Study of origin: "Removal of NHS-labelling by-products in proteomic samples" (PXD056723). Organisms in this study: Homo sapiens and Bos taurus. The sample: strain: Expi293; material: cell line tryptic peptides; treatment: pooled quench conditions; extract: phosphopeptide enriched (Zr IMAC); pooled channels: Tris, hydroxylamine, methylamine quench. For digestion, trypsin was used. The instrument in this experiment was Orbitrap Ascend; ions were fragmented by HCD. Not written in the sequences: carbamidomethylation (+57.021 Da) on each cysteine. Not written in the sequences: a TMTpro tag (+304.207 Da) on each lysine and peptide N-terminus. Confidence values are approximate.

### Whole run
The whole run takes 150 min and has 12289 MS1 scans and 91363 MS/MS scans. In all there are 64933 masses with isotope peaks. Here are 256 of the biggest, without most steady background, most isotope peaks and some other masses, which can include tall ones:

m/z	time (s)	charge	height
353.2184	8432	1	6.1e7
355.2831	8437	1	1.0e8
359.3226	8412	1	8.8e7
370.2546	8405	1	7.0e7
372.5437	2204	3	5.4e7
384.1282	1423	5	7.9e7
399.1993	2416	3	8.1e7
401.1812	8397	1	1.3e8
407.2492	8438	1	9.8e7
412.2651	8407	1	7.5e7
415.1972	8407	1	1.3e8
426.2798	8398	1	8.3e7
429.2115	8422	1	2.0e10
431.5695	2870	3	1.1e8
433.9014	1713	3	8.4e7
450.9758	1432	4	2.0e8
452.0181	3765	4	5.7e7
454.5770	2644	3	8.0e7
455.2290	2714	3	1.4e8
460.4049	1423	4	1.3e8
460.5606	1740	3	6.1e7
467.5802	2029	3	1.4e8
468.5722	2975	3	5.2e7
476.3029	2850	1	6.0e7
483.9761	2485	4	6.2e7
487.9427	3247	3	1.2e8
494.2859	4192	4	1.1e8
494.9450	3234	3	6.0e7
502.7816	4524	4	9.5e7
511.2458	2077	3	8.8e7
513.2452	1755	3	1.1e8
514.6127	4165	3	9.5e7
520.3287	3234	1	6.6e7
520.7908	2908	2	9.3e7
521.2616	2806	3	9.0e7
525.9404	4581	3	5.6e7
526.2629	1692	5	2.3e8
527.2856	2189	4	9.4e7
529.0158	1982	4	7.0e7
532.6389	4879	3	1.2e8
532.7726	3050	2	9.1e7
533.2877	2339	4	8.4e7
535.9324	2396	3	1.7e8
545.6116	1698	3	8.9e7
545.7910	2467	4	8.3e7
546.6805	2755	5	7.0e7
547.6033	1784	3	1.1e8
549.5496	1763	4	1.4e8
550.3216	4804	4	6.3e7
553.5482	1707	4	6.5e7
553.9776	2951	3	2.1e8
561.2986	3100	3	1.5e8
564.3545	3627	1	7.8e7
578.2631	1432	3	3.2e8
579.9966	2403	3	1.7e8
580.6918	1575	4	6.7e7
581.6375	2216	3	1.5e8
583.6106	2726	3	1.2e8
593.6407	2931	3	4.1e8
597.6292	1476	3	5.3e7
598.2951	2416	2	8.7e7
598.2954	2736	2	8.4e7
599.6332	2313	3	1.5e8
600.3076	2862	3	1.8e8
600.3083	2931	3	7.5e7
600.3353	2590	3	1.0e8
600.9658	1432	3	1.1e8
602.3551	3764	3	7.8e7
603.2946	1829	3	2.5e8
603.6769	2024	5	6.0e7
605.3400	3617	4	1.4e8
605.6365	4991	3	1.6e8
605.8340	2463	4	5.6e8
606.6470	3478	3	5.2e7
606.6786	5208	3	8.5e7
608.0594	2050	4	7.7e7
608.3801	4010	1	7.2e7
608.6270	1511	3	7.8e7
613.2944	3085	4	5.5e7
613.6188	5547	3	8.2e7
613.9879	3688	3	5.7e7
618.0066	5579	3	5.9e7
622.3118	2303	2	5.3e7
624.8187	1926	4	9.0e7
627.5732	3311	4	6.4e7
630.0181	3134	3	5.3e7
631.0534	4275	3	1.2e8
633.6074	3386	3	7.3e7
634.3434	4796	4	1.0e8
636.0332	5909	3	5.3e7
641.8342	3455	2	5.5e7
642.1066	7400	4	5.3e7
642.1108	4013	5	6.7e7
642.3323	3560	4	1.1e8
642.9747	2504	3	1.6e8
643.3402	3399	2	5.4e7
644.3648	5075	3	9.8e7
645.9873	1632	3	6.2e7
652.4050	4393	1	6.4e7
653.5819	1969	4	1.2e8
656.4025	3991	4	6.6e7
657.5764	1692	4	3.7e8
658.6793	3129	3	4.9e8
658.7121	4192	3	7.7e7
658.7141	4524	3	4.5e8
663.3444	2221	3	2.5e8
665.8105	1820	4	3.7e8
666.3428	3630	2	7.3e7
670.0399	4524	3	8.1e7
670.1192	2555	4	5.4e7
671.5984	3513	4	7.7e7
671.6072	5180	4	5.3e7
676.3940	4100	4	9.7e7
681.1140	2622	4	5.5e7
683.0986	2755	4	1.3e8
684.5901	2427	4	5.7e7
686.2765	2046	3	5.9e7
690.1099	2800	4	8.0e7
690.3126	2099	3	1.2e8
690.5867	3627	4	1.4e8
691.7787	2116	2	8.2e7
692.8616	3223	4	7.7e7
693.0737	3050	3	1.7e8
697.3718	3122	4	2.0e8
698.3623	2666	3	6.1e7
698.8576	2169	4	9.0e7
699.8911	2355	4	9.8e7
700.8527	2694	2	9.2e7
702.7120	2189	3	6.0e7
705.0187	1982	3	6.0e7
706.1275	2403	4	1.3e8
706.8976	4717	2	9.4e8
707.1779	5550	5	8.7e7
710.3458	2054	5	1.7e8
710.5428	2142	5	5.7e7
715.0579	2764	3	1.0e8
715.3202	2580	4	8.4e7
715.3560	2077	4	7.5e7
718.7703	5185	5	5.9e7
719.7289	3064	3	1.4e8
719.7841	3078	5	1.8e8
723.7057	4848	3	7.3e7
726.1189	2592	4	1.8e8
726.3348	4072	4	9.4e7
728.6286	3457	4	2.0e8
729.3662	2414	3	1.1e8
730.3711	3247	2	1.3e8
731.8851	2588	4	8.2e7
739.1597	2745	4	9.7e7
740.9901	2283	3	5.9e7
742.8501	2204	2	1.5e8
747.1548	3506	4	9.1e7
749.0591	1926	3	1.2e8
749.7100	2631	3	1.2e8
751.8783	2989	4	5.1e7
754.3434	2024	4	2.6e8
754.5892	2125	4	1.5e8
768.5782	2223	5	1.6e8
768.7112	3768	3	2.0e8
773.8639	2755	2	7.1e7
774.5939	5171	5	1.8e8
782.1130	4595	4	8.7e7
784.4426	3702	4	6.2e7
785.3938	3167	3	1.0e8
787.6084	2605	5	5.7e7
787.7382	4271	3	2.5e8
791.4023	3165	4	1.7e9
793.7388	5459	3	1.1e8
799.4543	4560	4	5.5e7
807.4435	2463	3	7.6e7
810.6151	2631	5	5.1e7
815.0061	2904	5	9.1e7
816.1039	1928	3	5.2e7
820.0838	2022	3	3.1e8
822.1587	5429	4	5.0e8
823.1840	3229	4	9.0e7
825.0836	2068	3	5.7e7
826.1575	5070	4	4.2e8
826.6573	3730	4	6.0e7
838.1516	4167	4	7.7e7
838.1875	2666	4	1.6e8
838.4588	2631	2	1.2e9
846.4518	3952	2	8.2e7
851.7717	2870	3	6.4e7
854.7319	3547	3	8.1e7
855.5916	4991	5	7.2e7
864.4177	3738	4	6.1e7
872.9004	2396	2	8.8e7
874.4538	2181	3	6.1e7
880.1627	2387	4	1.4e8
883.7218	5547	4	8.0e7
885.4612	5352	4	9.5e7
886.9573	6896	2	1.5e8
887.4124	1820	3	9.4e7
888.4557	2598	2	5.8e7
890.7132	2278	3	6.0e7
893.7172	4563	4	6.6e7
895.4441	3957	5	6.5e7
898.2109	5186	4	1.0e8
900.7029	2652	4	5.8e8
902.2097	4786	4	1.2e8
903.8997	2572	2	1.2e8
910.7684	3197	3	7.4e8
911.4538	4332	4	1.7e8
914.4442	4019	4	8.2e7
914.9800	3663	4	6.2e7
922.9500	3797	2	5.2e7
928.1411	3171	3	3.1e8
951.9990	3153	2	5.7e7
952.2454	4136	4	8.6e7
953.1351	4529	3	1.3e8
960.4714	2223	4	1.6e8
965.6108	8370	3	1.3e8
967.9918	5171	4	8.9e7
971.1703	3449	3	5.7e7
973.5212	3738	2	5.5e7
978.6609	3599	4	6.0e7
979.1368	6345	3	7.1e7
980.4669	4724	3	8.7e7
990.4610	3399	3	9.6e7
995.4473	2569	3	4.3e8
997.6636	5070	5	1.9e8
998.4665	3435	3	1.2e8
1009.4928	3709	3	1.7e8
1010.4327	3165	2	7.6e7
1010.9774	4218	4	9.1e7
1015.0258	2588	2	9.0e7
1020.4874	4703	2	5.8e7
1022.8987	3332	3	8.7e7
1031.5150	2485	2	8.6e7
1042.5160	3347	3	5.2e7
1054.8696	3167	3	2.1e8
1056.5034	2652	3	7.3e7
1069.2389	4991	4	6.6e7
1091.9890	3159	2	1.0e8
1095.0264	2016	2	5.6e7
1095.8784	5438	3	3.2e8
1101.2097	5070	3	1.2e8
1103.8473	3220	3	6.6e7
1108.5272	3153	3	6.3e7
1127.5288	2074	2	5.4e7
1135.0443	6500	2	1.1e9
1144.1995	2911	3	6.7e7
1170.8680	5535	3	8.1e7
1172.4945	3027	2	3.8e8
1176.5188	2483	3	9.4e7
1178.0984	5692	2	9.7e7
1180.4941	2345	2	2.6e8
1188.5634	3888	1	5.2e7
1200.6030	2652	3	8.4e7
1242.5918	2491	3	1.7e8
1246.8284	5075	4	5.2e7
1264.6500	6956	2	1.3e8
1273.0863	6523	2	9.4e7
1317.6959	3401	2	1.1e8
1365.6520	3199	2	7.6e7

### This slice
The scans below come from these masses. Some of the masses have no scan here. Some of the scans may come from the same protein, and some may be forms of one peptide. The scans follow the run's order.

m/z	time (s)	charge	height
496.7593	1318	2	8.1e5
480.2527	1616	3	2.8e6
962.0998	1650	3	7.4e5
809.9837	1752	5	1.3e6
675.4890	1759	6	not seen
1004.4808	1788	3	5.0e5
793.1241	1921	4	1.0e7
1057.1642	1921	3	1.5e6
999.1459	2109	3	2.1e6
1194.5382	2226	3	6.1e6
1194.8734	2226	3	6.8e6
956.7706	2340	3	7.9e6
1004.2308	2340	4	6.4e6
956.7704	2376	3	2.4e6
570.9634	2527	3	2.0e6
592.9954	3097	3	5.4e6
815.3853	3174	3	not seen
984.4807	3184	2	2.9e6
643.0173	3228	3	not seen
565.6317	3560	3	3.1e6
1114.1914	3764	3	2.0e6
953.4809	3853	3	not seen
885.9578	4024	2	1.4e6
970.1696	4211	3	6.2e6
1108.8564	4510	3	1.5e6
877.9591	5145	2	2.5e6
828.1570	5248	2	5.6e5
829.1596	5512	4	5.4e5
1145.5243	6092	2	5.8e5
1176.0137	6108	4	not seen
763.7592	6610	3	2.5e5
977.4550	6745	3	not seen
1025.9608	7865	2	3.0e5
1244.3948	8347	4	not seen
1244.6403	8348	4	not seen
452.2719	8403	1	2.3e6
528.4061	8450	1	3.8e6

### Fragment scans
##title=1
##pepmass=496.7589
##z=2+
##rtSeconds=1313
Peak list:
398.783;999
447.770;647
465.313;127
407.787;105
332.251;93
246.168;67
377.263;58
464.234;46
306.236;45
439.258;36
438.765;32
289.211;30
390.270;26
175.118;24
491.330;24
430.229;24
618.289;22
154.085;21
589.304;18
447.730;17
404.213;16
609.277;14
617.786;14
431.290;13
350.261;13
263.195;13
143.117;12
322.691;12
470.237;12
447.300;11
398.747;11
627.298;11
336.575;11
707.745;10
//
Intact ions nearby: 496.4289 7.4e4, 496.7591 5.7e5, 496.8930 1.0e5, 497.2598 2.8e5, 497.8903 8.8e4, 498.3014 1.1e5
Labelled peaks: none
Likeliest peptide: unknown

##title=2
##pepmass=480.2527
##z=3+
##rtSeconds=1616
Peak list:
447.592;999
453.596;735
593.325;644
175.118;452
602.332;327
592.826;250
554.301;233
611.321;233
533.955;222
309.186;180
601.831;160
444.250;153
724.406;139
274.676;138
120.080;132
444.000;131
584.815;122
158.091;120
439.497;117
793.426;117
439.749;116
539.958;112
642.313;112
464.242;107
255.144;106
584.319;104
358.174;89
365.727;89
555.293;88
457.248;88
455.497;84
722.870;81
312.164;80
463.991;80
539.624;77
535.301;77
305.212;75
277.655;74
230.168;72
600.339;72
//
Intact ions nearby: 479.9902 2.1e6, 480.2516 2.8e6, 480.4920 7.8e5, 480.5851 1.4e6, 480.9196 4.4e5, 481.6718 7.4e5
Labelled peaks: 175.118 (y1 +R) | 457.248 (y5) | 554.301 (y6 +P) | 277.655 (y6^2) | 611.321 (y7 +G) | 724.406 (y8 +L) | 274.676 (b2^2 +SR) | 358.174 (b3^2 +S(+79.97)) | 158.091 (y1-NH3) | 255.144 (y2-NH3) | 312.164 (y3-NH3) | 793.426 (y9-H3PO4) | 309.186 (b3-H3PO4^2) | 365.727 (b4-H3PO4^2) | 535.301 (b9-H3PO4^2) | 447.592 (parent-H3PO4^3) | 305.212 (whole tag)
Likeliest peptide: SRS(+79.97)LGPGAGPR - good

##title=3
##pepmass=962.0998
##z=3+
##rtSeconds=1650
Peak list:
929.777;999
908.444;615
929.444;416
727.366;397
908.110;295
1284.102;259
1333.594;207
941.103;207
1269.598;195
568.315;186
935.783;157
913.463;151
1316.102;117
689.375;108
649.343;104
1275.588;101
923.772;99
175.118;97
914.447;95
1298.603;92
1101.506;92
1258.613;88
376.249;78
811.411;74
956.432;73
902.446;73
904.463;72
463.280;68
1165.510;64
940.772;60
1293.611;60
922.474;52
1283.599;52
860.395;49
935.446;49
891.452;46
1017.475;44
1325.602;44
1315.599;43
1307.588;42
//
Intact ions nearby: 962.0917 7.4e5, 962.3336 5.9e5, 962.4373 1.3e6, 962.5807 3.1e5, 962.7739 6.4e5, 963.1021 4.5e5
Labelled peaks: 175.118 (y1 +R) | 1165.510 (y11) | 1333.594 (y13 +PA) | 376.249 (b1 +A) | 463.280 (b2 +S) | 689.375 (b4 +PE) | 860.395 (b13^2) | 1101.506 (y11-CH4SO) | 1269.598 (y13-CH4SO) | 727.366 (b11-H3PO4^2) | 811.411 (b13-H3PO4^2) | 929.444 (parent-H3PO4^3) | 940.772 (parent-CH4SO^3) | 956.432 (parent-NH3^3) | 929.777 (parent-H3PO4^3 iso1)
Likeliest peptide: ASPEPQRENAS(+79.97)PAPGTTAEEAM(+15.99)SR - good

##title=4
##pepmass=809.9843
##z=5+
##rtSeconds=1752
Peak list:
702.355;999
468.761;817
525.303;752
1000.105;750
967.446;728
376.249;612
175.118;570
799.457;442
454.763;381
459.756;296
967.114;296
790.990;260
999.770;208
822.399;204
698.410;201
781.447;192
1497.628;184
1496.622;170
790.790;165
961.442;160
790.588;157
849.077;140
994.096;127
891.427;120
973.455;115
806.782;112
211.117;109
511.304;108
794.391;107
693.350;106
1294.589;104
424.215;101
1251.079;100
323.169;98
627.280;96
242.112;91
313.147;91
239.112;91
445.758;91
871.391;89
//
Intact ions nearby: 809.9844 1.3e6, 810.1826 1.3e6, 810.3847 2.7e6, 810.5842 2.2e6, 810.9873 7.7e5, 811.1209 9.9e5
Labelled peaks: 175.118 (y1 +R) | 702.355 (y14^2) | 871.391 (y18^2) | 999.770 (y33^3) | 376.249 (b1 +A) | 698.410 (b4 +PPQ) | 799.457 (b5 +T) | 468.761 (b6^2 +H) | 525.303 (b7^2 +L) | 693.350 (y14-H2O^2) | 822.399 (y18-H3PO4^2) | 781.447 (b5-H2O) | 459.756 (b6-H2O^2) | 211.117 (internal TH-CO) | 239.112 (internal TH) | 242.112 (internal PSG) | 313.147 (internal PSGA) | 323.169 (internal PPQ) | 424.215 (internal PPQT)
Likeliest peptide: APPQTHLPSGASSGTGSASATHGGGS(+79.97)PPGTRGPGASVHDR - tentative / APPQTHLPSGASSGTGSASATHGGGSPPGTRGPGAS(+79.97)VHDR - speculative
Same sequence; the site is what is uncertain.

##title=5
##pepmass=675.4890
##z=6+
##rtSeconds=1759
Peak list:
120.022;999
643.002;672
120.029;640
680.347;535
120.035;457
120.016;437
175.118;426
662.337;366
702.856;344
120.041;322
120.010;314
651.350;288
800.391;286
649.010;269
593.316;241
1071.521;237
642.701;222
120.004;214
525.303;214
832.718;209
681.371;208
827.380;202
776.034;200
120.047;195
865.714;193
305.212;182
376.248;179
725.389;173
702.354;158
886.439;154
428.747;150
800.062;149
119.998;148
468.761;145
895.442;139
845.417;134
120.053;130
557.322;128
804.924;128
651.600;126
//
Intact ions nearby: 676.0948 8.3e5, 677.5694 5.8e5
Labelled peaks: 175.118 (y1 +R) | 702.354 (y14^2) | 376.248 (b1 +A) | 468.761 (b6^2) | 525.303 (b7^2 +L) | 681.371 (b11^2) | 305.212 (whole tag) | 702.856 (y14^2 iso1)
Likeliest peptide: APPQTHLPSGASSGTGSASATHGGGS(+79.97)PPGTRGPGASVHDR as its M+2 isotope - speculative / APPQTHLPSGASSGTGS(+79.97)ASATHGGGSPPGTRGPGASVHDR as its M+2 isotope - speculative / APPQTHLPSGASSGTGSAS(+79.97)ATHGGGSPPGTRGPGASVHDR as its M+2 isotope - speculative / APPQTHLPSGAS(+79.97)SGTGSASATHGGGSPPGTRGPGASVHDR as its M+2 isotope - speculative
Same sequence; the site is what is uncertain.

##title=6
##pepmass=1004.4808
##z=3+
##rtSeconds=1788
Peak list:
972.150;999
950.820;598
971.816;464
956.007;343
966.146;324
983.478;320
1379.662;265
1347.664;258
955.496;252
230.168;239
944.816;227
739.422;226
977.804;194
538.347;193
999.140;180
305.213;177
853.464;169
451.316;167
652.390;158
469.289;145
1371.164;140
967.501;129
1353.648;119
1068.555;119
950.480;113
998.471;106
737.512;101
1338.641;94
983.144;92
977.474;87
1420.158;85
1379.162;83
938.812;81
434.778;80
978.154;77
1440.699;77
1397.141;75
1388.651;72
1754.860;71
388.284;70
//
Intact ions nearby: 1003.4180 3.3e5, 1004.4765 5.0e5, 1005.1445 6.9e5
Labelled peaks: 451.316 (y1 +K) | 538.347 (y2 +S) | 652.390 (y3 +N) | 739.422 (y4 +S) | 853.464 (y5 +N) | 967.501 (y6 +N) | 1068.555 (y7 +T) | 1353.648 (y11) | 1440.699 (y12 +S) | 737.512 (b1 +K) | 434.778 (b2^2 +M) | 950.480 (y6-NH3) | 469.289 (b3-H3PO4^2) | 971.816 (parent-H3PO4^3) | 983.144 (parent-CH4SO^3) | 998.471 (parent-H2O^3) | 305.213 (whole tag) | 972.150 (parent-H3PO4^3 iso1)
Likeliest peptide: KMS(+79.97)GGSTM(+15.99)SSGGGNTNNSNSK - good

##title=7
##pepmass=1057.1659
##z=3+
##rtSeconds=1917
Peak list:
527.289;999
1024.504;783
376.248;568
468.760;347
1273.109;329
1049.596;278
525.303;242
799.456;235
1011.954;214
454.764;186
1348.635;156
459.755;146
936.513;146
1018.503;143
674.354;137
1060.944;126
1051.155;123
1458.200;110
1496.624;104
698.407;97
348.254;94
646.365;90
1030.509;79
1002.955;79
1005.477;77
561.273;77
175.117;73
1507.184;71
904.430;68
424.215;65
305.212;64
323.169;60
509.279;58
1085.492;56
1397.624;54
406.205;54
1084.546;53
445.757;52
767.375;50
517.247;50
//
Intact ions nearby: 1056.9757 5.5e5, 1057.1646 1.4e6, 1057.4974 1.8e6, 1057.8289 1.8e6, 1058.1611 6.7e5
Labelled peaks: 175.117 (y1 +R) | 527.289 (y5) | 1060.944 (y24^2) | 1397.624 (y30^2) | 376.248 (b1 +A) | 698.407 (b4 +PPQ) | 799.456 (b5 +T) | 936.513 (b6 +H) | 468.760 (b6^2) | 1049.596 (b7 +L) | 525.303 (b7^2) | 1084.546 (b21^2) | 509.279 (y5-H2O) | 767.375 (y9-H3PO4) | 904.430 (y10-H3PO4) | 1005.477 (y11-H3PO4) | 1011.954 (y24-H3PO4^2) | 1348.635 (y30-H3PO4^2) | 459.755 (b6-H2O^2) | 1273.109 (b26-H3PO4^2) | 348.254 (a1) | 1024.504 (parent-H3PO4^3) | 1051.155 (parent-H2O^3) | 323.169 (internal PPQ) | 424.215 (internal PPQT) | 561.273 (internal PPQTH) | 674.354 (internal PPQTHL) | 305.212 (whole tag)
Likeliest peptide: APPQTHLPSGASSGTGSASATHGGGS(+79.97)PPGTR - good

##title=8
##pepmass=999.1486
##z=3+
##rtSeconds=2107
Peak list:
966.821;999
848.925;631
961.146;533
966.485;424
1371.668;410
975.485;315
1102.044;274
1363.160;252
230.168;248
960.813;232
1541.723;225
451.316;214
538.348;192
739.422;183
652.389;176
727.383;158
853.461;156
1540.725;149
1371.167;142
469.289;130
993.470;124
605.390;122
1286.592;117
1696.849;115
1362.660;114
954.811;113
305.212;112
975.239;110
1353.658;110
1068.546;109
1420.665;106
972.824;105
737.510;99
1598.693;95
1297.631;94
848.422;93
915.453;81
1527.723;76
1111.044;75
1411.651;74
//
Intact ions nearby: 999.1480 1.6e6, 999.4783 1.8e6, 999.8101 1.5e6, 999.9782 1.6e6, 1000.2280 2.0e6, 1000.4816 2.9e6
Relative to scan 6, the neutral mass is about 16.00 Da lighter. Shared peaks include that scan's b1, y1, y2, y3, y4, y5, y7 and y11.
Labelled peaks: 451.316 (y1 +K) | 538.348 (y2 +S) | 652.389 (y3 +N) | 739.422 (y4 +S) | 853.461 (y5 +N) | 1068.546 (y7 +TN) | 1353.658 (y11) | 1527.723 (y13 +SS) | 737.510 (b1 +K) | 469.289 (b3-H3PO4^2) | 915.453 (b14-H3PO4^2) | 966.485 (parent-H3PO4^3) | 993.470 (parent-NH3^3) | 305.212 (whole tag) | 966.821 (parent-H3PO4^3 iso1)
Likeliest peptide: KMS(+79.97)GGSTMSSGGGNTNNSNSK - fair / KMSGGS(+79.97)TMSSGGGNTNNSNSK - speculative
Same sequence; the site is what is uncertain.

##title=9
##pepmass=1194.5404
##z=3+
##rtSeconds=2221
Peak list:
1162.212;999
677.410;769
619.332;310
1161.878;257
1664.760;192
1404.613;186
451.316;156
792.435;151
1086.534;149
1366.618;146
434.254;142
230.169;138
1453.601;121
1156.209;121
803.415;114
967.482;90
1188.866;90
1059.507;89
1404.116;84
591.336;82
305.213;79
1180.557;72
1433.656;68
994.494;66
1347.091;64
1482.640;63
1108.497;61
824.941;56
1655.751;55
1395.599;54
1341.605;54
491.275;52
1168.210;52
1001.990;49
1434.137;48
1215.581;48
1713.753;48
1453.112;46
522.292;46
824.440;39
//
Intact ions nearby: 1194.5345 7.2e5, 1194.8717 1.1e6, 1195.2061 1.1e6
Labelled peaks: 451.316 (y1 +K) | 677.410 (y3 +PE) | 792.435 (y4 +D) | 994.494 (y6 +SD) | 1180.557 (y8 +GE) | 1366.618 (y10 +GE) | 434.254 (b1 +E) | 491.275 (b2 +G) | 619.332 (b3 +Q) | 803.415 (b5 +PS) | 1086.534 (b8 +PAD) | 1215.581 (b9 +E) | 824.440 (b10^2 +K) | 967.482 (b13^2 +GND) | 1108.497 (b15^2 +S(+79.97)D) | 1395.599 (b21^2) | 1453.112 (b22^2 +D) | 1001.990 (b14-H3PO4^2) | 1059.507 (b15-H3PO4^2) | 1404.116 (b22-H3PO4^2) | 591.336 (a3) | 1161.878 (parent-H3PO4^3) | 1188.866 (parent-NH3^3) | 305.213 (whole tag) | 824.941 (b10^2 iso1) | 1162.212 (parent-H3PO4^3 iso1) | 1404.613 (b22-H3PO4^2 iso1)
Likeliest peptide: EGQPSPADEKGNDS(+79.97)DGEGESDDPEK - firm

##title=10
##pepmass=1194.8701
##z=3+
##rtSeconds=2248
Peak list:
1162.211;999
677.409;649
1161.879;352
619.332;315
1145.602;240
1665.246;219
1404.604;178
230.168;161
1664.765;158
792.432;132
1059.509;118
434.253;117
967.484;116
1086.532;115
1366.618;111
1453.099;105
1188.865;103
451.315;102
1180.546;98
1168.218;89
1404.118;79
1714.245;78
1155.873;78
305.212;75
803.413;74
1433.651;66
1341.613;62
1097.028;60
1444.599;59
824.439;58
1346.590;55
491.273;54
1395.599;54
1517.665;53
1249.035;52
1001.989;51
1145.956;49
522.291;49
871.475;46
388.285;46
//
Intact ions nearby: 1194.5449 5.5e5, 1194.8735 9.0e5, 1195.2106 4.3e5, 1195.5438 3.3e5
Labelled peaks: 451.315 (y1 +K) | 677.409 (y3 +PE) | 792.432 (y4 +D) | 1180.546 (y8) | 1366.618 (y10 +GE) | 434.253 (b1 +E) | 491.273 (b2 +G) | 619.332 (b3 +Q) | 803.413 (b5 +PS) | 1086.532 (b8 +PAD) | 824.439 (b10^2 +EK) | 967.484 (b13^2 +GND) | 1395.599 (b21^2) | 1453.099 (b22^2 +D) | 1001.989 (b14-H3PO4^2) | 1059.509 (b15-H3PO4^2) | 1346.590 (b21-H3PO4^2) | 1404.118 (b22-H3PO4^2) | 1444.599 (b22-NH3^2) | 1161.879 (parent-H3PO4^3) | 1188.865 (parent-NH3^3) | 305.212 (whole tag) | 1162.211 (parent-H3PO4^3 iso1)
Likeliest peptide: EGQPSPADEKGNDS(+79.97)DGEGESDDPEK as its M+1 isotope - firm

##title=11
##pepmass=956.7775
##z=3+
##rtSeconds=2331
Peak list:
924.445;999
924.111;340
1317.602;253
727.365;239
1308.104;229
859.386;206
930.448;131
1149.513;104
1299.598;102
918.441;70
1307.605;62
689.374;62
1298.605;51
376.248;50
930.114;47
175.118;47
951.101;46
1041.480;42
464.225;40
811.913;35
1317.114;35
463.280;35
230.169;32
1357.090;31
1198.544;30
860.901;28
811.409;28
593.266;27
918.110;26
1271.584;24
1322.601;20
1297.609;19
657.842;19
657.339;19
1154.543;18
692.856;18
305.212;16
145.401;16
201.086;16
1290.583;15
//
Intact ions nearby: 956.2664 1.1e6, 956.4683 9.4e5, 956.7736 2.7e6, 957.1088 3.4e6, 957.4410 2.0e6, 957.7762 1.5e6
Compared with scan 3, this peptide measures about 15.97 Da lighter. Recurring here: that scan's b1, b2, b4 and y1. Moved by the same mass: scan 3's y13 to 1317.602.
Labelled peaks: 175.118 (y1 +R) | 464.225 (y4 +AMS) | 593.266 (y5 +E) | 1149.513 (y11) | 1317.602 (y13 +PA) | 376.248 (b1 +A) | 463.280 (b2 +S) | 689.374 (b4 +PE) | 657.339 (b9^2) | 692.856 (b10^2 +A) | 1299.598 (y13-H2O) | 1041.480 (y20-H3PO4^2) | 727.365 (b11-H3PO4^2) | 811.409 (b13-H3PO4^2) | 1298.605 (b23-H3PO4^2) | 924.111 (parent-H3PO4^3) | 951.101 (parent-NH3^3) | 201.086 (internal AE) | 305.212 (whole tag) | 657.842 (b9^2 iso1) | 811.913 (b13-H3PO4^2 iso1) | 924.445 (parent-H3PO4^3 iso1)
Likeliest peptide: ASPEPQRENAS(+79.97)PAPGTTAEEAMSR - good

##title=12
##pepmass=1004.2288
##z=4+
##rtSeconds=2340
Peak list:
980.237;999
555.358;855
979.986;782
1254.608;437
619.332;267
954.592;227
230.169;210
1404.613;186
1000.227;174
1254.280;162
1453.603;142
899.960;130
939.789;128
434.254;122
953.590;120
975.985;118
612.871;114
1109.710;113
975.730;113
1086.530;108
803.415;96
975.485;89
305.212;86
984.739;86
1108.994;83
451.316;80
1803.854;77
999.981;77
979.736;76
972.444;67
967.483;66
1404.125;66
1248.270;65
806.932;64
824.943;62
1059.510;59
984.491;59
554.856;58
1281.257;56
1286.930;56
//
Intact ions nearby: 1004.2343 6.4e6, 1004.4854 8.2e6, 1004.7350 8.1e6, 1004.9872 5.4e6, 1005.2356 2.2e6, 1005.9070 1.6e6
Compared with scan 9, the neutral mass is about 432.29 Da heavier. The peaks in common include scan 9's b1, b3, b5, b8, b13^2 and y1. Moved by the same mass: that scan's y3 to 1109.710 (y4 here).
Labelled peaks: 451.316 (y1 +K) | 1109.710 (y4 +PEK) | 555.358 (y4^2) | 612.871 (y5^2 +D) | 806.932 (y9^2) | 899.960 (y11^2 +GE) | 434.254 (b1 +E) | 619.332 (b3 +GQ) | 803.415 (b5 +PS) | 1086.530 (b8 +PAD) | 967.483 (b13^2) | 1059.510 (b15-H3PO4^2) | 979.736 (parent-H3PO4^4) | 999.981 (parent-NH3^4) | 305.212 (whole tag) | 1000.227 (parent-NH3^4 iso1)
Likeliest peptide: EGQPSPADEKGNDS(+79.97)DGEGESDDPEKK - good

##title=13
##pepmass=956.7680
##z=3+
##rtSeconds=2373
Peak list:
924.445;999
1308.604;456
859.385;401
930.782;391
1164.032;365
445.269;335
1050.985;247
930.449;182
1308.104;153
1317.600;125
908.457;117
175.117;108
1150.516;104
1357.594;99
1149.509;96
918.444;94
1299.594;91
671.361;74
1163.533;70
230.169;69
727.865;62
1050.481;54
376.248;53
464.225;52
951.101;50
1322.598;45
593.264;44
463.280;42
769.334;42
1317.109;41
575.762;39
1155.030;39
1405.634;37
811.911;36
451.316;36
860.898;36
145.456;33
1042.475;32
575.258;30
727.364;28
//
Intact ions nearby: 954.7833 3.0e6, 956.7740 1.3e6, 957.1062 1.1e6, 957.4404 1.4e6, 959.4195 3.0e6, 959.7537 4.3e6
The same precursor as scan 11. A modification may sit on another residue here, which would move the fragments between the two sites. The peaks in common include that scan's b1, y1, y4, y5, y11 and y13.
Labelled peaks: 175.117 (y1 +R) | 464.225 (y4 +AMS) | 593.264 (y5 +E) | 1149.509 (y11) | 575.258 (y11^2) | 1317.600 (y13 +PA) | 1050.481 (y20^2) | 1163.533 (y22^2 +PE) | 376.248 (b1 +A) | 769.334 (b4 +S(+79.97)PE) | 1299.594 (y13-H2O) | 445.269 (b2-H3PO4) | 671.361 (b4-H3PO4) | 727.364 (b11-H3PO4^2) | 951.101 (parent-NH3^3) | 575.762 (y11^2 iso1) | 1150.516 (y11 iso1)
Likeliest peptide: AS(+79.97)PEPQRENASPAPGTTAEEAMSR - good

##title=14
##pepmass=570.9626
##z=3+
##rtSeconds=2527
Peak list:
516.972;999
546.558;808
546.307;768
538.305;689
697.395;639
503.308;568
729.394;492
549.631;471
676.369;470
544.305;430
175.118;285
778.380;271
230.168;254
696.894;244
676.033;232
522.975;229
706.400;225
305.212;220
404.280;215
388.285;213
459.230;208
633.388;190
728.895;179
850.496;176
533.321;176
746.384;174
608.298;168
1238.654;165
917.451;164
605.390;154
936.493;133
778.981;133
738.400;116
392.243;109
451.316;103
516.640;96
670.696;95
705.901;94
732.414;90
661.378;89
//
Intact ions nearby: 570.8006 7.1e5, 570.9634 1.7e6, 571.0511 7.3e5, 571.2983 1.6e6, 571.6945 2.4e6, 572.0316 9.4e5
Labelled peaks: 451.316 (y1 +K) | 605.390 (y3 +GP) | 503.308 (y6^2 +PFR) | 392.243 (b1 +S) | 608.298 (b3-H3PO4) | 538.305 (parent-H3PO4^3) | 305.212 (whole tag)
Likeliest peptide: SM(+15.99)S(+79.97)PFRGPK - good

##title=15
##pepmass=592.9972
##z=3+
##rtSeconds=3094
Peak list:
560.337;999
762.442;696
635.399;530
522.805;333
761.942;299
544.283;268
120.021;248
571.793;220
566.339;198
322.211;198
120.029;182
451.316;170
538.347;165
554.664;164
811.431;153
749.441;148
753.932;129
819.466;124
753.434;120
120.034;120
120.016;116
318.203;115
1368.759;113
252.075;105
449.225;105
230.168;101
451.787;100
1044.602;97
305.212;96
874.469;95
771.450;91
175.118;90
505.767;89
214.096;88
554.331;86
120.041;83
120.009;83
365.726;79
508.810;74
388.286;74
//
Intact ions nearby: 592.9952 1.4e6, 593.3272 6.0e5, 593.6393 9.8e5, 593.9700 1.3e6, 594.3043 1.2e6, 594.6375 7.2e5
Labelled peaks: 451.316 (y1 +K) | 538.347 (y2 +S) | 635.399 (y3 +P) | 318.203 (y3^2) | 749.441 (y4 +N) | 571.793 (b7^2) | 322.211 (b3-H3PO4^2) | 365.726 (b4-H3PO4^2) | 449.225 (b5-H2O^2) | 505.767 (b6-H2O^2) | 1044.602 (b7-H3PO4) | 522.805 (b7-H3PO4^2) | 560.337 (parent-H3PO4^3) | 305.212 (whole tag)
Likeliest peptide: RLS(+79.97)SSLNPSK - good / RLSS(+79.97)SLNPSK - speculative
Same sequence; the site is what is uncertain.

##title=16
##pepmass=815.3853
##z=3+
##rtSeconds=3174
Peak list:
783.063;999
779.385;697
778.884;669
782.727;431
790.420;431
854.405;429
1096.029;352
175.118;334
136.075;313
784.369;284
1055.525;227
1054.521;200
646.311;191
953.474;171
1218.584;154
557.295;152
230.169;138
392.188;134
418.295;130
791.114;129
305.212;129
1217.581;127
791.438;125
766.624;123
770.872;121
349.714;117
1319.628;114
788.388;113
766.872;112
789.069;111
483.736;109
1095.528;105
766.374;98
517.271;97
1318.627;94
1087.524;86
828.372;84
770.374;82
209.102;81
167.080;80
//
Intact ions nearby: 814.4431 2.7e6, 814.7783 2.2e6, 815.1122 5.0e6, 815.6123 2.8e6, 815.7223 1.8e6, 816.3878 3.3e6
Labelled peaks: 175.118 (y1 +R) | 557.295 (y9^2) | 418.295 (b1 +L) | 790.420 (b4 +QED) | 778.884 (y13-H3PO4^2) | 782.727 (parent-H3PO4^3) | 136.075 (imm. Y) | 305.212 (whole tag) | 779.385 (y13-H3PO4^2 iso1) | 783.063 (parent-H3PO4^3 iso1)
Likeliest peptide: LQEDPNYS(+79.97)PQRFPNAQR - good

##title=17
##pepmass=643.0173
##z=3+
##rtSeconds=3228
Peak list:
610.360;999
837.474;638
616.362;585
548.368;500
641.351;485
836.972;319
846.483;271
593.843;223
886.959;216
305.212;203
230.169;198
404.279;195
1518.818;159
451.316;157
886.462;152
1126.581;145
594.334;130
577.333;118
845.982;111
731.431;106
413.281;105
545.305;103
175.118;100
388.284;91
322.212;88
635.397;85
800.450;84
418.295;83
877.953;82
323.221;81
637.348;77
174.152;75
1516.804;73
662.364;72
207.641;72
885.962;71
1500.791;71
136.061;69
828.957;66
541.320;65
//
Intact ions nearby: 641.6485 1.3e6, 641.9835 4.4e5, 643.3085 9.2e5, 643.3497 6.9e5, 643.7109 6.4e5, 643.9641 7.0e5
Labelled peaks: 451.316 (y1 +K) | 548.368 (y2 +P) | 404.279 (b1 +V) | 731.431 (b5) | 541.320 (b8^2 +PPR) | 641.351 (b10-H3PO4^2) | 610.360 (parent-H3PO4^3) | 305.212 (whole tag)
Likeliest peptide: VVNGGPPRMS(+79.97)PK - fair

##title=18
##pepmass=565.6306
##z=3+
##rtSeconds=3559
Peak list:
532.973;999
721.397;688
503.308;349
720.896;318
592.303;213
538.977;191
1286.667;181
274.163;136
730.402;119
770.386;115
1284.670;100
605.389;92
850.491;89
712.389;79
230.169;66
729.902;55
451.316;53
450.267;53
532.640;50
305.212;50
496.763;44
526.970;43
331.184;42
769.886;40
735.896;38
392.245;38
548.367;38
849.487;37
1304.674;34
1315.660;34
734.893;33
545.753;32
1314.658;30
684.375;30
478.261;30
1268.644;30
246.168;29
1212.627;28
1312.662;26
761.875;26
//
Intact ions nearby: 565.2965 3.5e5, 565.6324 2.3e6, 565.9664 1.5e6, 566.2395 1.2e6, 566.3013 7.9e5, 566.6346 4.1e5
Against scan 14, the neutral mass is about 16.00 Da lighter. Recurring here: that scan's b1, y1, y3 and y6^2.
Labelled peaks: 451.316 (y1 +K) | 548.367 (y2 +P) | 605.389 (y3 +G) | 503.308 (y6^2 +PFR) | 392.245 (b1 +S) | 545.753 (b6^2) | 592.303 (b3-H3PO4) | 496.763 (b6-H3PO4^2) | 532.973 (parent-H3PO4^3) | 305.212 (whole tag)
Likeliest peptide: SMS(+79.97)PFRGPK - firm

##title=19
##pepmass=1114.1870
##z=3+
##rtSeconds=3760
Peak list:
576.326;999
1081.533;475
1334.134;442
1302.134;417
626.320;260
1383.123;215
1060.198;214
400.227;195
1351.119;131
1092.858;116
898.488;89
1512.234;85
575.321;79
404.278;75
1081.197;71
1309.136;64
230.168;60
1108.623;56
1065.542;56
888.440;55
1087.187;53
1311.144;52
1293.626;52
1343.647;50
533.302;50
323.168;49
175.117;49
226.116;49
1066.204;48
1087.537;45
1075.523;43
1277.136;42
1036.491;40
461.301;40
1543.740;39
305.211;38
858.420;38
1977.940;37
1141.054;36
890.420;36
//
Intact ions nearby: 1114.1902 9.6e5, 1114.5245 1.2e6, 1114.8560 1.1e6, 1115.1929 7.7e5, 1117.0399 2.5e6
Labelled peaks: 175.117 (y1 +R) | 400.227 (y3 +PQ) | 626.320 (y5 +PE) | 1383.123 (y24^2) | 404.278 (b1 +V) | 461.301 (b2 +G) | 576.326 (b3 +D) | 898.488 (b6 +PPQ) | 1108.623 (b8 +PL) | 890.420 (y16-H3PO4^2) | 1334.134 (y24-H3PO4^2) | 1351.119 (y24-CH4SO^2) | 1309.136 (b22-H3PO4^2) | 1081.533 (parent-H3PO4^3) | 1092.858 (parent-CH4SO^3) | 226.116 (internal PQ) | 323.168 (internal PPQ) | 533.302 (internal PPQPL) | 305.211 (whole tag)
Likeliest peptide: VGDPPQPLPEEPM(+15.99)EVQGAERAS(+79.97)PEPQR - good

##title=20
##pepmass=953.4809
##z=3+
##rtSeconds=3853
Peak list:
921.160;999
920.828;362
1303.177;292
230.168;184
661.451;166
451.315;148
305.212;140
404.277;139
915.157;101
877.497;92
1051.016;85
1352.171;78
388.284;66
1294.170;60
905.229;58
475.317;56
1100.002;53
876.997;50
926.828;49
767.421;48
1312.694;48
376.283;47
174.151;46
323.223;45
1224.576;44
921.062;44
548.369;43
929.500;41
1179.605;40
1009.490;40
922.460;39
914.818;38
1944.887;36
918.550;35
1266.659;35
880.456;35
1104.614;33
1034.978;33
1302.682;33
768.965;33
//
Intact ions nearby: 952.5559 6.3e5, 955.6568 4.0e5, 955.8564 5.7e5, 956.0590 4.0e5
Labelled peaks: 451.315 (y1 +K) | 661.451 (y3 +PL) | 918.550 (y6 +GAE) | 1104.614 (y8 +GE) | 768.965 (y9^2 +K) | 876.997 (y11^2 +SE) | 404.277 (b1 +V) | 475.317 (b2 +A) | 767.421 (b4 +YE) | 1034.978 (b14^2) | 1009.490 (y13-NH3^2) | 376.283 (a1) | 920.828 (parent-H3PO4^3) | 305.212 (whole tag) | 877.497 (y11^2 iso1) | 921.160 (parent-H3PO4^3 iso1)
Likeliest peptide: VAYEGS(+79.97)DSEKGEGAEPLK - good / VAYEGSDS(+79.97)EKGEGAEPLK - speculative
Same sequence; the site is what is uncertain.

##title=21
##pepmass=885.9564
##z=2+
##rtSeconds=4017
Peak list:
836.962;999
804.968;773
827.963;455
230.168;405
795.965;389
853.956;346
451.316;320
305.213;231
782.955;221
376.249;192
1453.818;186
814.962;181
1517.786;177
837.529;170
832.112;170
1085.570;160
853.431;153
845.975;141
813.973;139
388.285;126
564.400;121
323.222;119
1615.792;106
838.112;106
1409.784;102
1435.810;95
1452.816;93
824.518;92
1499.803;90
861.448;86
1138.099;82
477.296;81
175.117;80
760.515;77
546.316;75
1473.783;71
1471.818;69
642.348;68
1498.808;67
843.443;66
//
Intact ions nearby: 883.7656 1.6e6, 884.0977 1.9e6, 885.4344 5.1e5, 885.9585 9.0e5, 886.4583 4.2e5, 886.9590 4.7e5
Labelled peaks: 451.316 (y1 +K) | 564.400 (y2 +L) | 824.518 (y4 +M(+15.99)L) | 376.249 (b1 +A) | 477.296 (b2 +T) | 760.515 (y4-CH4SO) | 546.316 (b3-H3PO4) | 836.962 (parent-H3PO4^2) | 853.956 (parent-CH4SO^2) | 305.213 (whole tag)
Likeliest peptide: ATS(+79.97)TSDM(+15.99)LLK - tentative / ATSTS(+79.97)DM(+15.99)LLK - speculative / ATST(+79.97)SDM(+15.99)LLK - speculative
Same sequence; the site is what is uncertain.

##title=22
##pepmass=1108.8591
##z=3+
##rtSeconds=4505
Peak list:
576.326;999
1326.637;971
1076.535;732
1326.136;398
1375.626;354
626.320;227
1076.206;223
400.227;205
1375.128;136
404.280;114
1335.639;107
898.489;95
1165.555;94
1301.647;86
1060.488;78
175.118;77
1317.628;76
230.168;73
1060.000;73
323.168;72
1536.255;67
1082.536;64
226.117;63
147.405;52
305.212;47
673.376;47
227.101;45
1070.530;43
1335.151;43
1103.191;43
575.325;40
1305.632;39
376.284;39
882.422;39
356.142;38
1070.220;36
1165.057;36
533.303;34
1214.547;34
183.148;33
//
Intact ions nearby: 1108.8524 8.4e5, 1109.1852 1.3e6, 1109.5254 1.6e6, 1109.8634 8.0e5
Against scan 19, the neutral mass is about 15.98 Da lighter. The peaks in common include that scan's b1, b3, b6, y1, y3 and y5. Shifted by that mass, divided by the ion's charge: scan 19's y24^2 to 1375.128.
Labelled peaks: 175.118 (y1 +R) | 400.227 (y3 +PQ) | 626.320 (y5 +PE) | 1375.128 (y24^2) | 404.280 (b1 +V) | 576.326 (b3 +GD) | 673.376 (b4 +P) | 898.489 (b6 +PQ) | 882.422 (y16-H3PO4^2) | 1165.057 (y21-H3PO4^2) | 1326.136 (y24-H3PO4^2) | 376.284 (a1) | 1076.206 (parent-H3PO4^3) | 1103.191 (parent-NH3^3) | 226.117 (internal PQ) | 227.101 (internal PE) | 323.168 (internal PPQ) | 356.142 (internal PEE) | 533.303 (internal PPQPL) | 305.212 (whole tag) | 1076.535 (parent-H3PO4^3 iso1) | 1165.555 (y21-H3PO4^2 iso1) | 1326.637 (y24-H3PO4^2 iso1) | 1375.626 (y24^2 iso1)
Likeliest peptide: VGDPPQPLPEEPMEVQGAERAS(+79.97)PEPQR - good

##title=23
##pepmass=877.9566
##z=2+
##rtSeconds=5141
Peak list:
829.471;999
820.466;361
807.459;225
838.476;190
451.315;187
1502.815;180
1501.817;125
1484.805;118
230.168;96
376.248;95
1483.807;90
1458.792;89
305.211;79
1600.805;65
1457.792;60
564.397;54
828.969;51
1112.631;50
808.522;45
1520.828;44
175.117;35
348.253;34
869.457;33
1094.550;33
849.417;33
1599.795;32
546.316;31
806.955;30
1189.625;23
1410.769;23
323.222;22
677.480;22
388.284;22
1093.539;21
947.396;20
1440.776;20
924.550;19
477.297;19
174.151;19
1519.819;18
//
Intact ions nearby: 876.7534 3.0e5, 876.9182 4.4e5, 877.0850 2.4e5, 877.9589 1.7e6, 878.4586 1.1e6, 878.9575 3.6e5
Labelled peaks: 451.315 (y1 +K) | 564.397 (y2 +L) | 677.480 (y3 +L) | 808.522 (y4 +M) | 376.248 (b1 +A) | 477.297 (b2 +T) | 947.396 (b6) | 546.316 (b3-H3PO4) | 849.417 (b6-H3PO4) | 1093.539 (b8-H3PO4) | 348.253 (a1) | 828.969 (parent-H3PO4^2) | 305.211 (whole tag)
Likeliest peptide: ATS(+79.97)TSDMLLK - tentative / ATSTS(+79.97)DMLLK - speculative / ATST(+79.97)SDMLLK - speculative
Same sequence; the site is what is uncertain.

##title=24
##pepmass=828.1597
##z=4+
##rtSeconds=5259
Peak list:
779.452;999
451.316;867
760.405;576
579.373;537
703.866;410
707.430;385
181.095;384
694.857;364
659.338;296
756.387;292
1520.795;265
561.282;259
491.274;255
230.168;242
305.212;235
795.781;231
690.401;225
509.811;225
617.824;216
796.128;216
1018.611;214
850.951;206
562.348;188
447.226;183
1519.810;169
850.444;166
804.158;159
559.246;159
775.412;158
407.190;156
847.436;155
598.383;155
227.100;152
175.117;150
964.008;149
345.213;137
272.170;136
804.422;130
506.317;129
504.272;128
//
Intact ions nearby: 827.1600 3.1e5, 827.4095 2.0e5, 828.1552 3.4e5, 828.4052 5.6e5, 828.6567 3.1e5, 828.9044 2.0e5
Labelled peaks: 451.316 (y1 +K) | 579.373 (y2 +Q) | 707.430 (y3 +Q) | 1018.611 (y6 +PTL) | 509.811 (y6^2) | 491.274 (b2 +AD) | 756.387 (b4 +QH) | 447.226 (b5^2 +H) | 561.282 (b7^2 +LD) | 617.824 (b8^2 +L) | 703.866 (b10^2 +TA) | 1519.810 (b11 +L) | 760.405 (b11^2) | 562.348 (y2-NH3) | 690.401 (y3-NH3) | 659.338 (b9-H2O^2) | 694.857 (b10-H2O^2) | 850.444 (b13-H3PO4^2) | 227.100 (internal PE) | 305.212 (whole tag) | 850.951 (b13-H3PO4^2 iso1)
Likeliest peptide: ADQHHLDLTALPT(+79.97)PEST(+79.97)PTLQQK - tentative / ADQHHLDLTALPT(+79.97)PES(+79.97)TPTLQQK - speculative / ADQHHLDLTALPTPES(+79.97)T(+79.97)PTLQQK - speculative
Same sequence; the site is what is uncertain.

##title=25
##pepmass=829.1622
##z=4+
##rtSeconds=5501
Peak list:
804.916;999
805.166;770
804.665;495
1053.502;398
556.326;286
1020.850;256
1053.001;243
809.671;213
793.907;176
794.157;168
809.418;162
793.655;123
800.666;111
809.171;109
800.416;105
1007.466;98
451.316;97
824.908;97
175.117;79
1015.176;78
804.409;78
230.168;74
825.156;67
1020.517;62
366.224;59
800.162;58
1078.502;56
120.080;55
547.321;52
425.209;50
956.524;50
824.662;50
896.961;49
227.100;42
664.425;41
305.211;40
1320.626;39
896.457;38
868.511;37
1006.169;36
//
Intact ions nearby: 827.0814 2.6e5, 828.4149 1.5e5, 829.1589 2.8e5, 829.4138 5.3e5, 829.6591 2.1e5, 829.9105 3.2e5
Labelled peaks: 175.117 (y1 +R) | 425.209 (y3 +SY) | 1007.466 (y8) | 1078.502 (y9 +A) | 1320.626 (y11 +LE) | 1053.001 (y18^2) | 366.224 (b5^2) | 556.326 (b9-H3PO4^2) | 809.418 (b13-H2O^2) | 804.665 (parent-H3PO4^4) | 824.662 (parent-H2O^4) | 824.908 (parent-NH3^4) | 305.211 (whole tag) | 804.916 (parent-H3PO4^4 iso1) | 805.166 (parent-H3PO4^4 iso2) | 825.156 (parent-NH3^4 iso1) | 1053.502 (y18^2 iso1)
Likeliest peptide: AAGARPLTS(+79.97)PESLSRDLEAPEVQESYR - good

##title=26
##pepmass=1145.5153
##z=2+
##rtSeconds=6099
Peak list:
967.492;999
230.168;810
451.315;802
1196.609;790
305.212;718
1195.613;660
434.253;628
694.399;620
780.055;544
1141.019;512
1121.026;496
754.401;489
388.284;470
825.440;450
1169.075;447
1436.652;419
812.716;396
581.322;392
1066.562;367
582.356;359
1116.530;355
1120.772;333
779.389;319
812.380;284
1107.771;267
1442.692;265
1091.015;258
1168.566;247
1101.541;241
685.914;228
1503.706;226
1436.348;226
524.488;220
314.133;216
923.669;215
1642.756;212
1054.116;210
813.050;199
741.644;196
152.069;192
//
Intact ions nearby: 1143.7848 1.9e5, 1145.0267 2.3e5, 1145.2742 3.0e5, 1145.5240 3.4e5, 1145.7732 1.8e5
Labelled peaks: none
Likeliest peptide: no peptide assigned

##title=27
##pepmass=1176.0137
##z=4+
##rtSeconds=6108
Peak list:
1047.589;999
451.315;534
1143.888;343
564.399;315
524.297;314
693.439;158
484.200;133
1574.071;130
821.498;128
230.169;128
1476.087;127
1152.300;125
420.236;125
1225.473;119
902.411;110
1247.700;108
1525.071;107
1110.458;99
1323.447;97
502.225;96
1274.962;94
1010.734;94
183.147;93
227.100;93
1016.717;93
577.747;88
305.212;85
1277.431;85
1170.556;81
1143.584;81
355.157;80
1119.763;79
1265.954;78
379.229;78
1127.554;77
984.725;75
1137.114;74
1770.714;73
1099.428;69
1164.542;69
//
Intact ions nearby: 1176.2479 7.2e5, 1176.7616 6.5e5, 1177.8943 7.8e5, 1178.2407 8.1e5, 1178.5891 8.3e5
Labelled peaks: none
Likeliest peptide: unknown

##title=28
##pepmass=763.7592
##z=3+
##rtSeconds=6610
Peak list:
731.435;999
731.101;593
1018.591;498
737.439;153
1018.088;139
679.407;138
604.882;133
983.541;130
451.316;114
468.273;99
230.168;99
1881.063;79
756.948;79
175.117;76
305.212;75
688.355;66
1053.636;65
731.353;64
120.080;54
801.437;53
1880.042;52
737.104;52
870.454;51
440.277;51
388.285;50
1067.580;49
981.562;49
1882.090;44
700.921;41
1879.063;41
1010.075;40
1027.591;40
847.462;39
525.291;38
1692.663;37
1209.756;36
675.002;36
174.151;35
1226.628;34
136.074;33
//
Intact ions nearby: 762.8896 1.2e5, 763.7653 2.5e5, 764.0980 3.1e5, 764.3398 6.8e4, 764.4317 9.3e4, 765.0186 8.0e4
Labelled peaks: 451.316 (y1 +K) | 679.407 (y3 +PM) | 604.882 (y5^2 +PK) | 468.273 (b1 +Y) | 525.291 (b2 +G) | 688.355 (b3 +Y) | 801.437 (b4 +L) | 870.454 (b5-H3PO4) | 983.541 (b6-H3PO4) | 756.948 (b8-H3PO4^2) | 440.277 (a1) | 731.101 (parent-H3PO4^3) | 136.074 (imm. Y) | 305.212 (whole tag) | 731.435 (parent-H3PO4^3 iso1)
Likeliest peptide: YGYLS(+79.97)LPKPMK - firm

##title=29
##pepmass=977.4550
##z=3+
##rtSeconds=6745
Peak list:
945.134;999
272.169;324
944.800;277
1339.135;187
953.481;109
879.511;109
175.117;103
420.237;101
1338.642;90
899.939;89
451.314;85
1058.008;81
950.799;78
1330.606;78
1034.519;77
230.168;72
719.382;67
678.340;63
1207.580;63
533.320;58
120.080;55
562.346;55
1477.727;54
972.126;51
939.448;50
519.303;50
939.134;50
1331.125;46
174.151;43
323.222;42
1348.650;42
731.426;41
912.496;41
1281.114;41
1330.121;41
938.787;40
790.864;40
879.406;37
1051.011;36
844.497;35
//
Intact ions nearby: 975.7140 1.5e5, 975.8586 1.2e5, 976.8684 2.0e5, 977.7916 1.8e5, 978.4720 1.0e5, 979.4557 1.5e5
Labelled peaks: 175.117 (y1 +R) | 272.169 (y2 +P) | 420.237 (b1 +D) | 719.382 (b4 +ALD) | 1034.519 (b7 +LSD) | 1477.727 (b11) | 678.340 (y12-H3PO4^2) | 899.939 (y16-H3PO4^2) | 1051.011 (b17-H2O^2) | 1281.114 (b21-H3PO4^2) | 944.800 (parent-H3PO4^3) | 120.080 (imm. F)
Likeliest peptide: DALDLSDINSEPPRGSFPS(+79.97)FEPR - tentative / DALDLSDINSEPPRGS(+79.97)FPSFEPR - speculative
Same sequence; the site is what is uncertain.

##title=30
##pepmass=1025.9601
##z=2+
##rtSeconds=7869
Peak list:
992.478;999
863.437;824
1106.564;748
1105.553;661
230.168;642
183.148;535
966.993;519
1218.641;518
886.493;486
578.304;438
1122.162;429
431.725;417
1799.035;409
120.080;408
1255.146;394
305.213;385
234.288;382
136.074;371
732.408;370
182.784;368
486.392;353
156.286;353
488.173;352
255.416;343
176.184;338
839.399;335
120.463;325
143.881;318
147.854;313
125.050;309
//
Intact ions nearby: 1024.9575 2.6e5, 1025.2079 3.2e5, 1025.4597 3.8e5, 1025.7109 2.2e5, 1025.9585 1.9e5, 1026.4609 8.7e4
Labelled peaks: 863.437 (b4) | 992.478 (b5 +E) | 136.074 (imm. Y) | 305.213 (whole tag)
Likeliest peptide: WEDQENEIVQY(+79.97)GR as its M+1 isotope - tentative

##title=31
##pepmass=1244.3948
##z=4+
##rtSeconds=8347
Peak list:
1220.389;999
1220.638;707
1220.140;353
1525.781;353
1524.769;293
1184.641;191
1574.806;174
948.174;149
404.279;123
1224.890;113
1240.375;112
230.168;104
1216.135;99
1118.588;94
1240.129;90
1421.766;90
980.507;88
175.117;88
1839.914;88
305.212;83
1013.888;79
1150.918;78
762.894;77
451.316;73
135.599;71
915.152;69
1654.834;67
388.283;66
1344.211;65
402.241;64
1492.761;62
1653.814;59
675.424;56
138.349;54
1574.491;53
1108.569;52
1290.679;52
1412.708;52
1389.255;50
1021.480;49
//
Labelled peaks: 175.117 (y1 +R) | 402.241 (y3 +NI) | 1184.641 (y9) | 1524.769 (y12 +PQD) | 762.894 (y12^2) | 1653.814 (y13 +E) | 1839.914 (y14 +W) | 1389.255 (y20^2) | 404.279 (b1 +V) | 980.507 (b19^3) | 1150.918 (b23^3) | 1240.129 (parent-NH3^4) | 305.212 (whole tag) | 1240.375 (parent-NH3^4 iso1) | 1525.781 (y12 iso1)
Likeliest peptide: VAY(+79.97)EGSDSEKGEGAEPLKVPVWEPQDWQQQLVNIR - fair / VAYEGS(+79.97)DSEKGEGAEPLKVPVWEPQDWQQQLVNIR - speculative
Same sequence; the site is what is uncertain.

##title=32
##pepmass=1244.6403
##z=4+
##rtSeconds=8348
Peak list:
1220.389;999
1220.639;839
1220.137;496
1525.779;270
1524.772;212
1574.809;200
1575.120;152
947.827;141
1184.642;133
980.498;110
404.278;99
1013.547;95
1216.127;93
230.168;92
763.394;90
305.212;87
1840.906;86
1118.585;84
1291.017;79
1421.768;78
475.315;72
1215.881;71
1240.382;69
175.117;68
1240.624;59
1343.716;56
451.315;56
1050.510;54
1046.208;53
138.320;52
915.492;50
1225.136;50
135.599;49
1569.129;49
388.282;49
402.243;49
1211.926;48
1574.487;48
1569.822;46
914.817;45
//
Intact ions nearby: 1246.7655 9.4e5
Labelled peaks: 175.117 (y1 +R) | 402.243 (y3 +NI) | 1184.642 (y9) | 1524.772 (y12 +PQD) | 404.278 (b1 +V) | 475.315 (b2 +A) | 980.498 (b19^3) | 305.212 (whole tag) | 1525.779 (y12 iso1)
Likeliest peptide: VAY(+79.97)EGSDSEKGEGAEPLKVPVWEPQDWQQQLVNIR as its M+1 isotope - speculative / VAYEGS(+79.97)DSEKGEGAEPLKVPVWEPQDWQQQLVNIR as its M+1 isotope - speculative / VAYEGSDS(+79.97)EKGEGAEPLKVPVWEPQDWQQQLVNIR as its M+1 isotope - speculative
Same sequence; the site is what is uncertain.

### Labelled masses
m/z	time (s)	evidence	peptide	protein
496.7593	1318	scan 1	unknown	-
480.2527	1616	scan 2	SRS(+79.97)LGPGAGPR	NTHL1
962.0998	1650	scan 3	ASPEPQRENAS(+79.97)PAPGTTAEEAM(+15.99)SR	BAG6
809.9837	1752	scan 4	APPQTHLPSGASSGTGSASATHGGGS(+79.97)PPGTRGPGASVHDR (only a guess)	BAG6, if the peptide is right
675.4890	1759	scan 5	APPQTHLPSGASSGTGSASATHGGGS(+79.97)PPGTRGPGASVHDR as its M+2 isotope (only a guess)	BAG6, if the peptide is right
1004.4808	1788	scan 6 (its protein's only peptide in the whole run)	KMS(+79.97)GGSTM(+15.99)SSGGGNTNNSNSK	LDB1 (rests on one peptide)
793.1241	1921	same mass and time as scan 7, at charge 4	APPQTHLPSGASSGTGSASATHGGGS(+79.97)PPGTR	BAG6
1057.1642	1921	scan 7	APPQTHLPSGASSGTGSASATHGGGS(+79.97)PPGTR	BAG6
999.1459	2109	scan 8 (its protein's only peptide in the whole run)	KMS(+79.97)GGSTMSSGGGNTNNSNSK (site uncertain)	LDB1 (rests on one peptide)
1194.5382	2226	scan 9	EGQPSPADEKGNDS(+79.97)DGEGESDDPEK	VPS4B
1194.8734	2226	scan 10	EGQPSPADEKGNDS(+79.97)DGEGESDDPEK as its M+1 isotope	VPS4B
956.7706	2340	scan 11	ASPEPQRENAS(+79.97)PAPGTTAEEAMSR	BAG6
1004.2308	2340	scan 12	EGQPSPADEKGNDS(+79.97)DGEGESDDPEKK	VPS4B
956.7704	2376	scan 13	AS(+79.97)PEPQRENASPAPGTTAEEAMSR	BAG6
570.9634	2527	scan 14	SM(+15.99)S(+79.97)PFRGPK	PKMYT1
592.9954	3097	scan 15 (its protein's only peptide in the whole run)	RLS(+79.97)SSLNPSK (site uncertain)	ATR (rests on one peptide)
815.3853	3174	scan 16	LQEDPNYS(+79.97)PQRFPNAQR	BAG6
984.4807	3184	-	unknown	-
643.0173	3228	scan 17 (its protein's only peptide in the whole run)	VVNGGPPRMS(+79.97)PK (uncertain)	ATXN2, if the peptide is right (rests on one peptide)
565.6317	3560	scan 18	SMS(+79.97)PFRGPK	PKMYT1
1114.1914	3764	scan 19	VGDPPQPLPEEPM(+15.99)EVQGAERAS(+79.97)PEPQR	BAG6
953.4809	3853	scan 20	VAYEGS(+79.97)DSEKGEGAEPLK (site uncertain)	NTHL1
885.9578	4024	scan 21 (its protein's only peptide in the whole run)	ATS(+79.97)TSDM(+15.99)LLK (site uncertain)	RBM22 (rests on one peptide)
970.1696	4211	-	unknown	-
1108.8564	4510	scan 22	VGDPPQPLPEEPMEVQGAERAS(+79.97)PEPQR	BAG6
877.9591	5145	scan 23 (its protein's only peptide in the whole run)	ATS(+79.97)TSDMLLK (site uncertain)	RBM22 (rests on one peptide)
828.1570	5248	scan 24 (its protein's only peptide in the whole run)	ADQHHLDLTALPT(+79.97)PEST(+79.97)PTLQQK (site uncertain)	SEMA6A (rests on one peptide)
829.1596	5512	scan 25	AAGARPLTS(+79.97)PESLSRDLEAPEVQESYR	BAG6
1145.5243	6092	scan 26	unknown	-
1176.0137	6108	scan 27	unknown	-
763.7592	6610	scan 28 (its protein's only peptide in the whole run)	YGYLS(+79.97)LPKPMK	CTNNAL1 (rests on one peptide)
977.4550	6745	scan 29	DALDLSDINSEPPRGSFPS(+79.97)FEPR (site uncertain)	PKMYT1
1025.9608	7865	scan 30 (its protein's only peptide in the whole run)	WEDQENEIVQY(+79.97)GR as its M+1 isotope (only a guess)	CTNNAL1, if the peptide is right (rests on one peptide)
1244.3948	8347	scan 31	VAY(+79.97)EGSDSEKGEGAEPLKVPVWEPQDWQQQLVNIR (site uncertain)	NTHL1
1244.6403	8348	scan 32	VAY(+79.97)EGSDSEKGEGAEPLKVPVWEPQDWQQQLVNIR as its M+1 isotope (only a guess)	NTHL1, if the peptide is right
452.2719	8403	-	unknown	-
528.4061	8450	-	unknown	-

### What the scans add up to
- Scans 2, 20 and 31: 3 peptides of Endonuclease III-like protein 1 (NTHL1, P78549). These scans cover residues 12-22 and 58-92 of its 304 residues. Scan 32 may belong here too.
- Scans 3, 7, 11, 13, 16, 19, 22 and 25: 5 peptides of Large proline-rich protein BAG6 (BAG6, P46379). These scans cover residues 88-118, 943-986, 1073-1099 and 1110-1126 of its 1132 residues. Scans 4 and 5 may belong here too.
- Scans 9, 10 and 12: 2 peptides of Vacuolar protein sorting-associated protein 4B (VPS4B, O75351). These scans cover residues 89-114 of its 444 residues.
- Scans 14, 18 and 29: 2 peptides of Membrane-associated tyrosine- and threonine-specific cdc2-inhibitory kinase (PKMYT1, Q99640). These scans cover residues 141-149 and 464-486 of its 499 residues.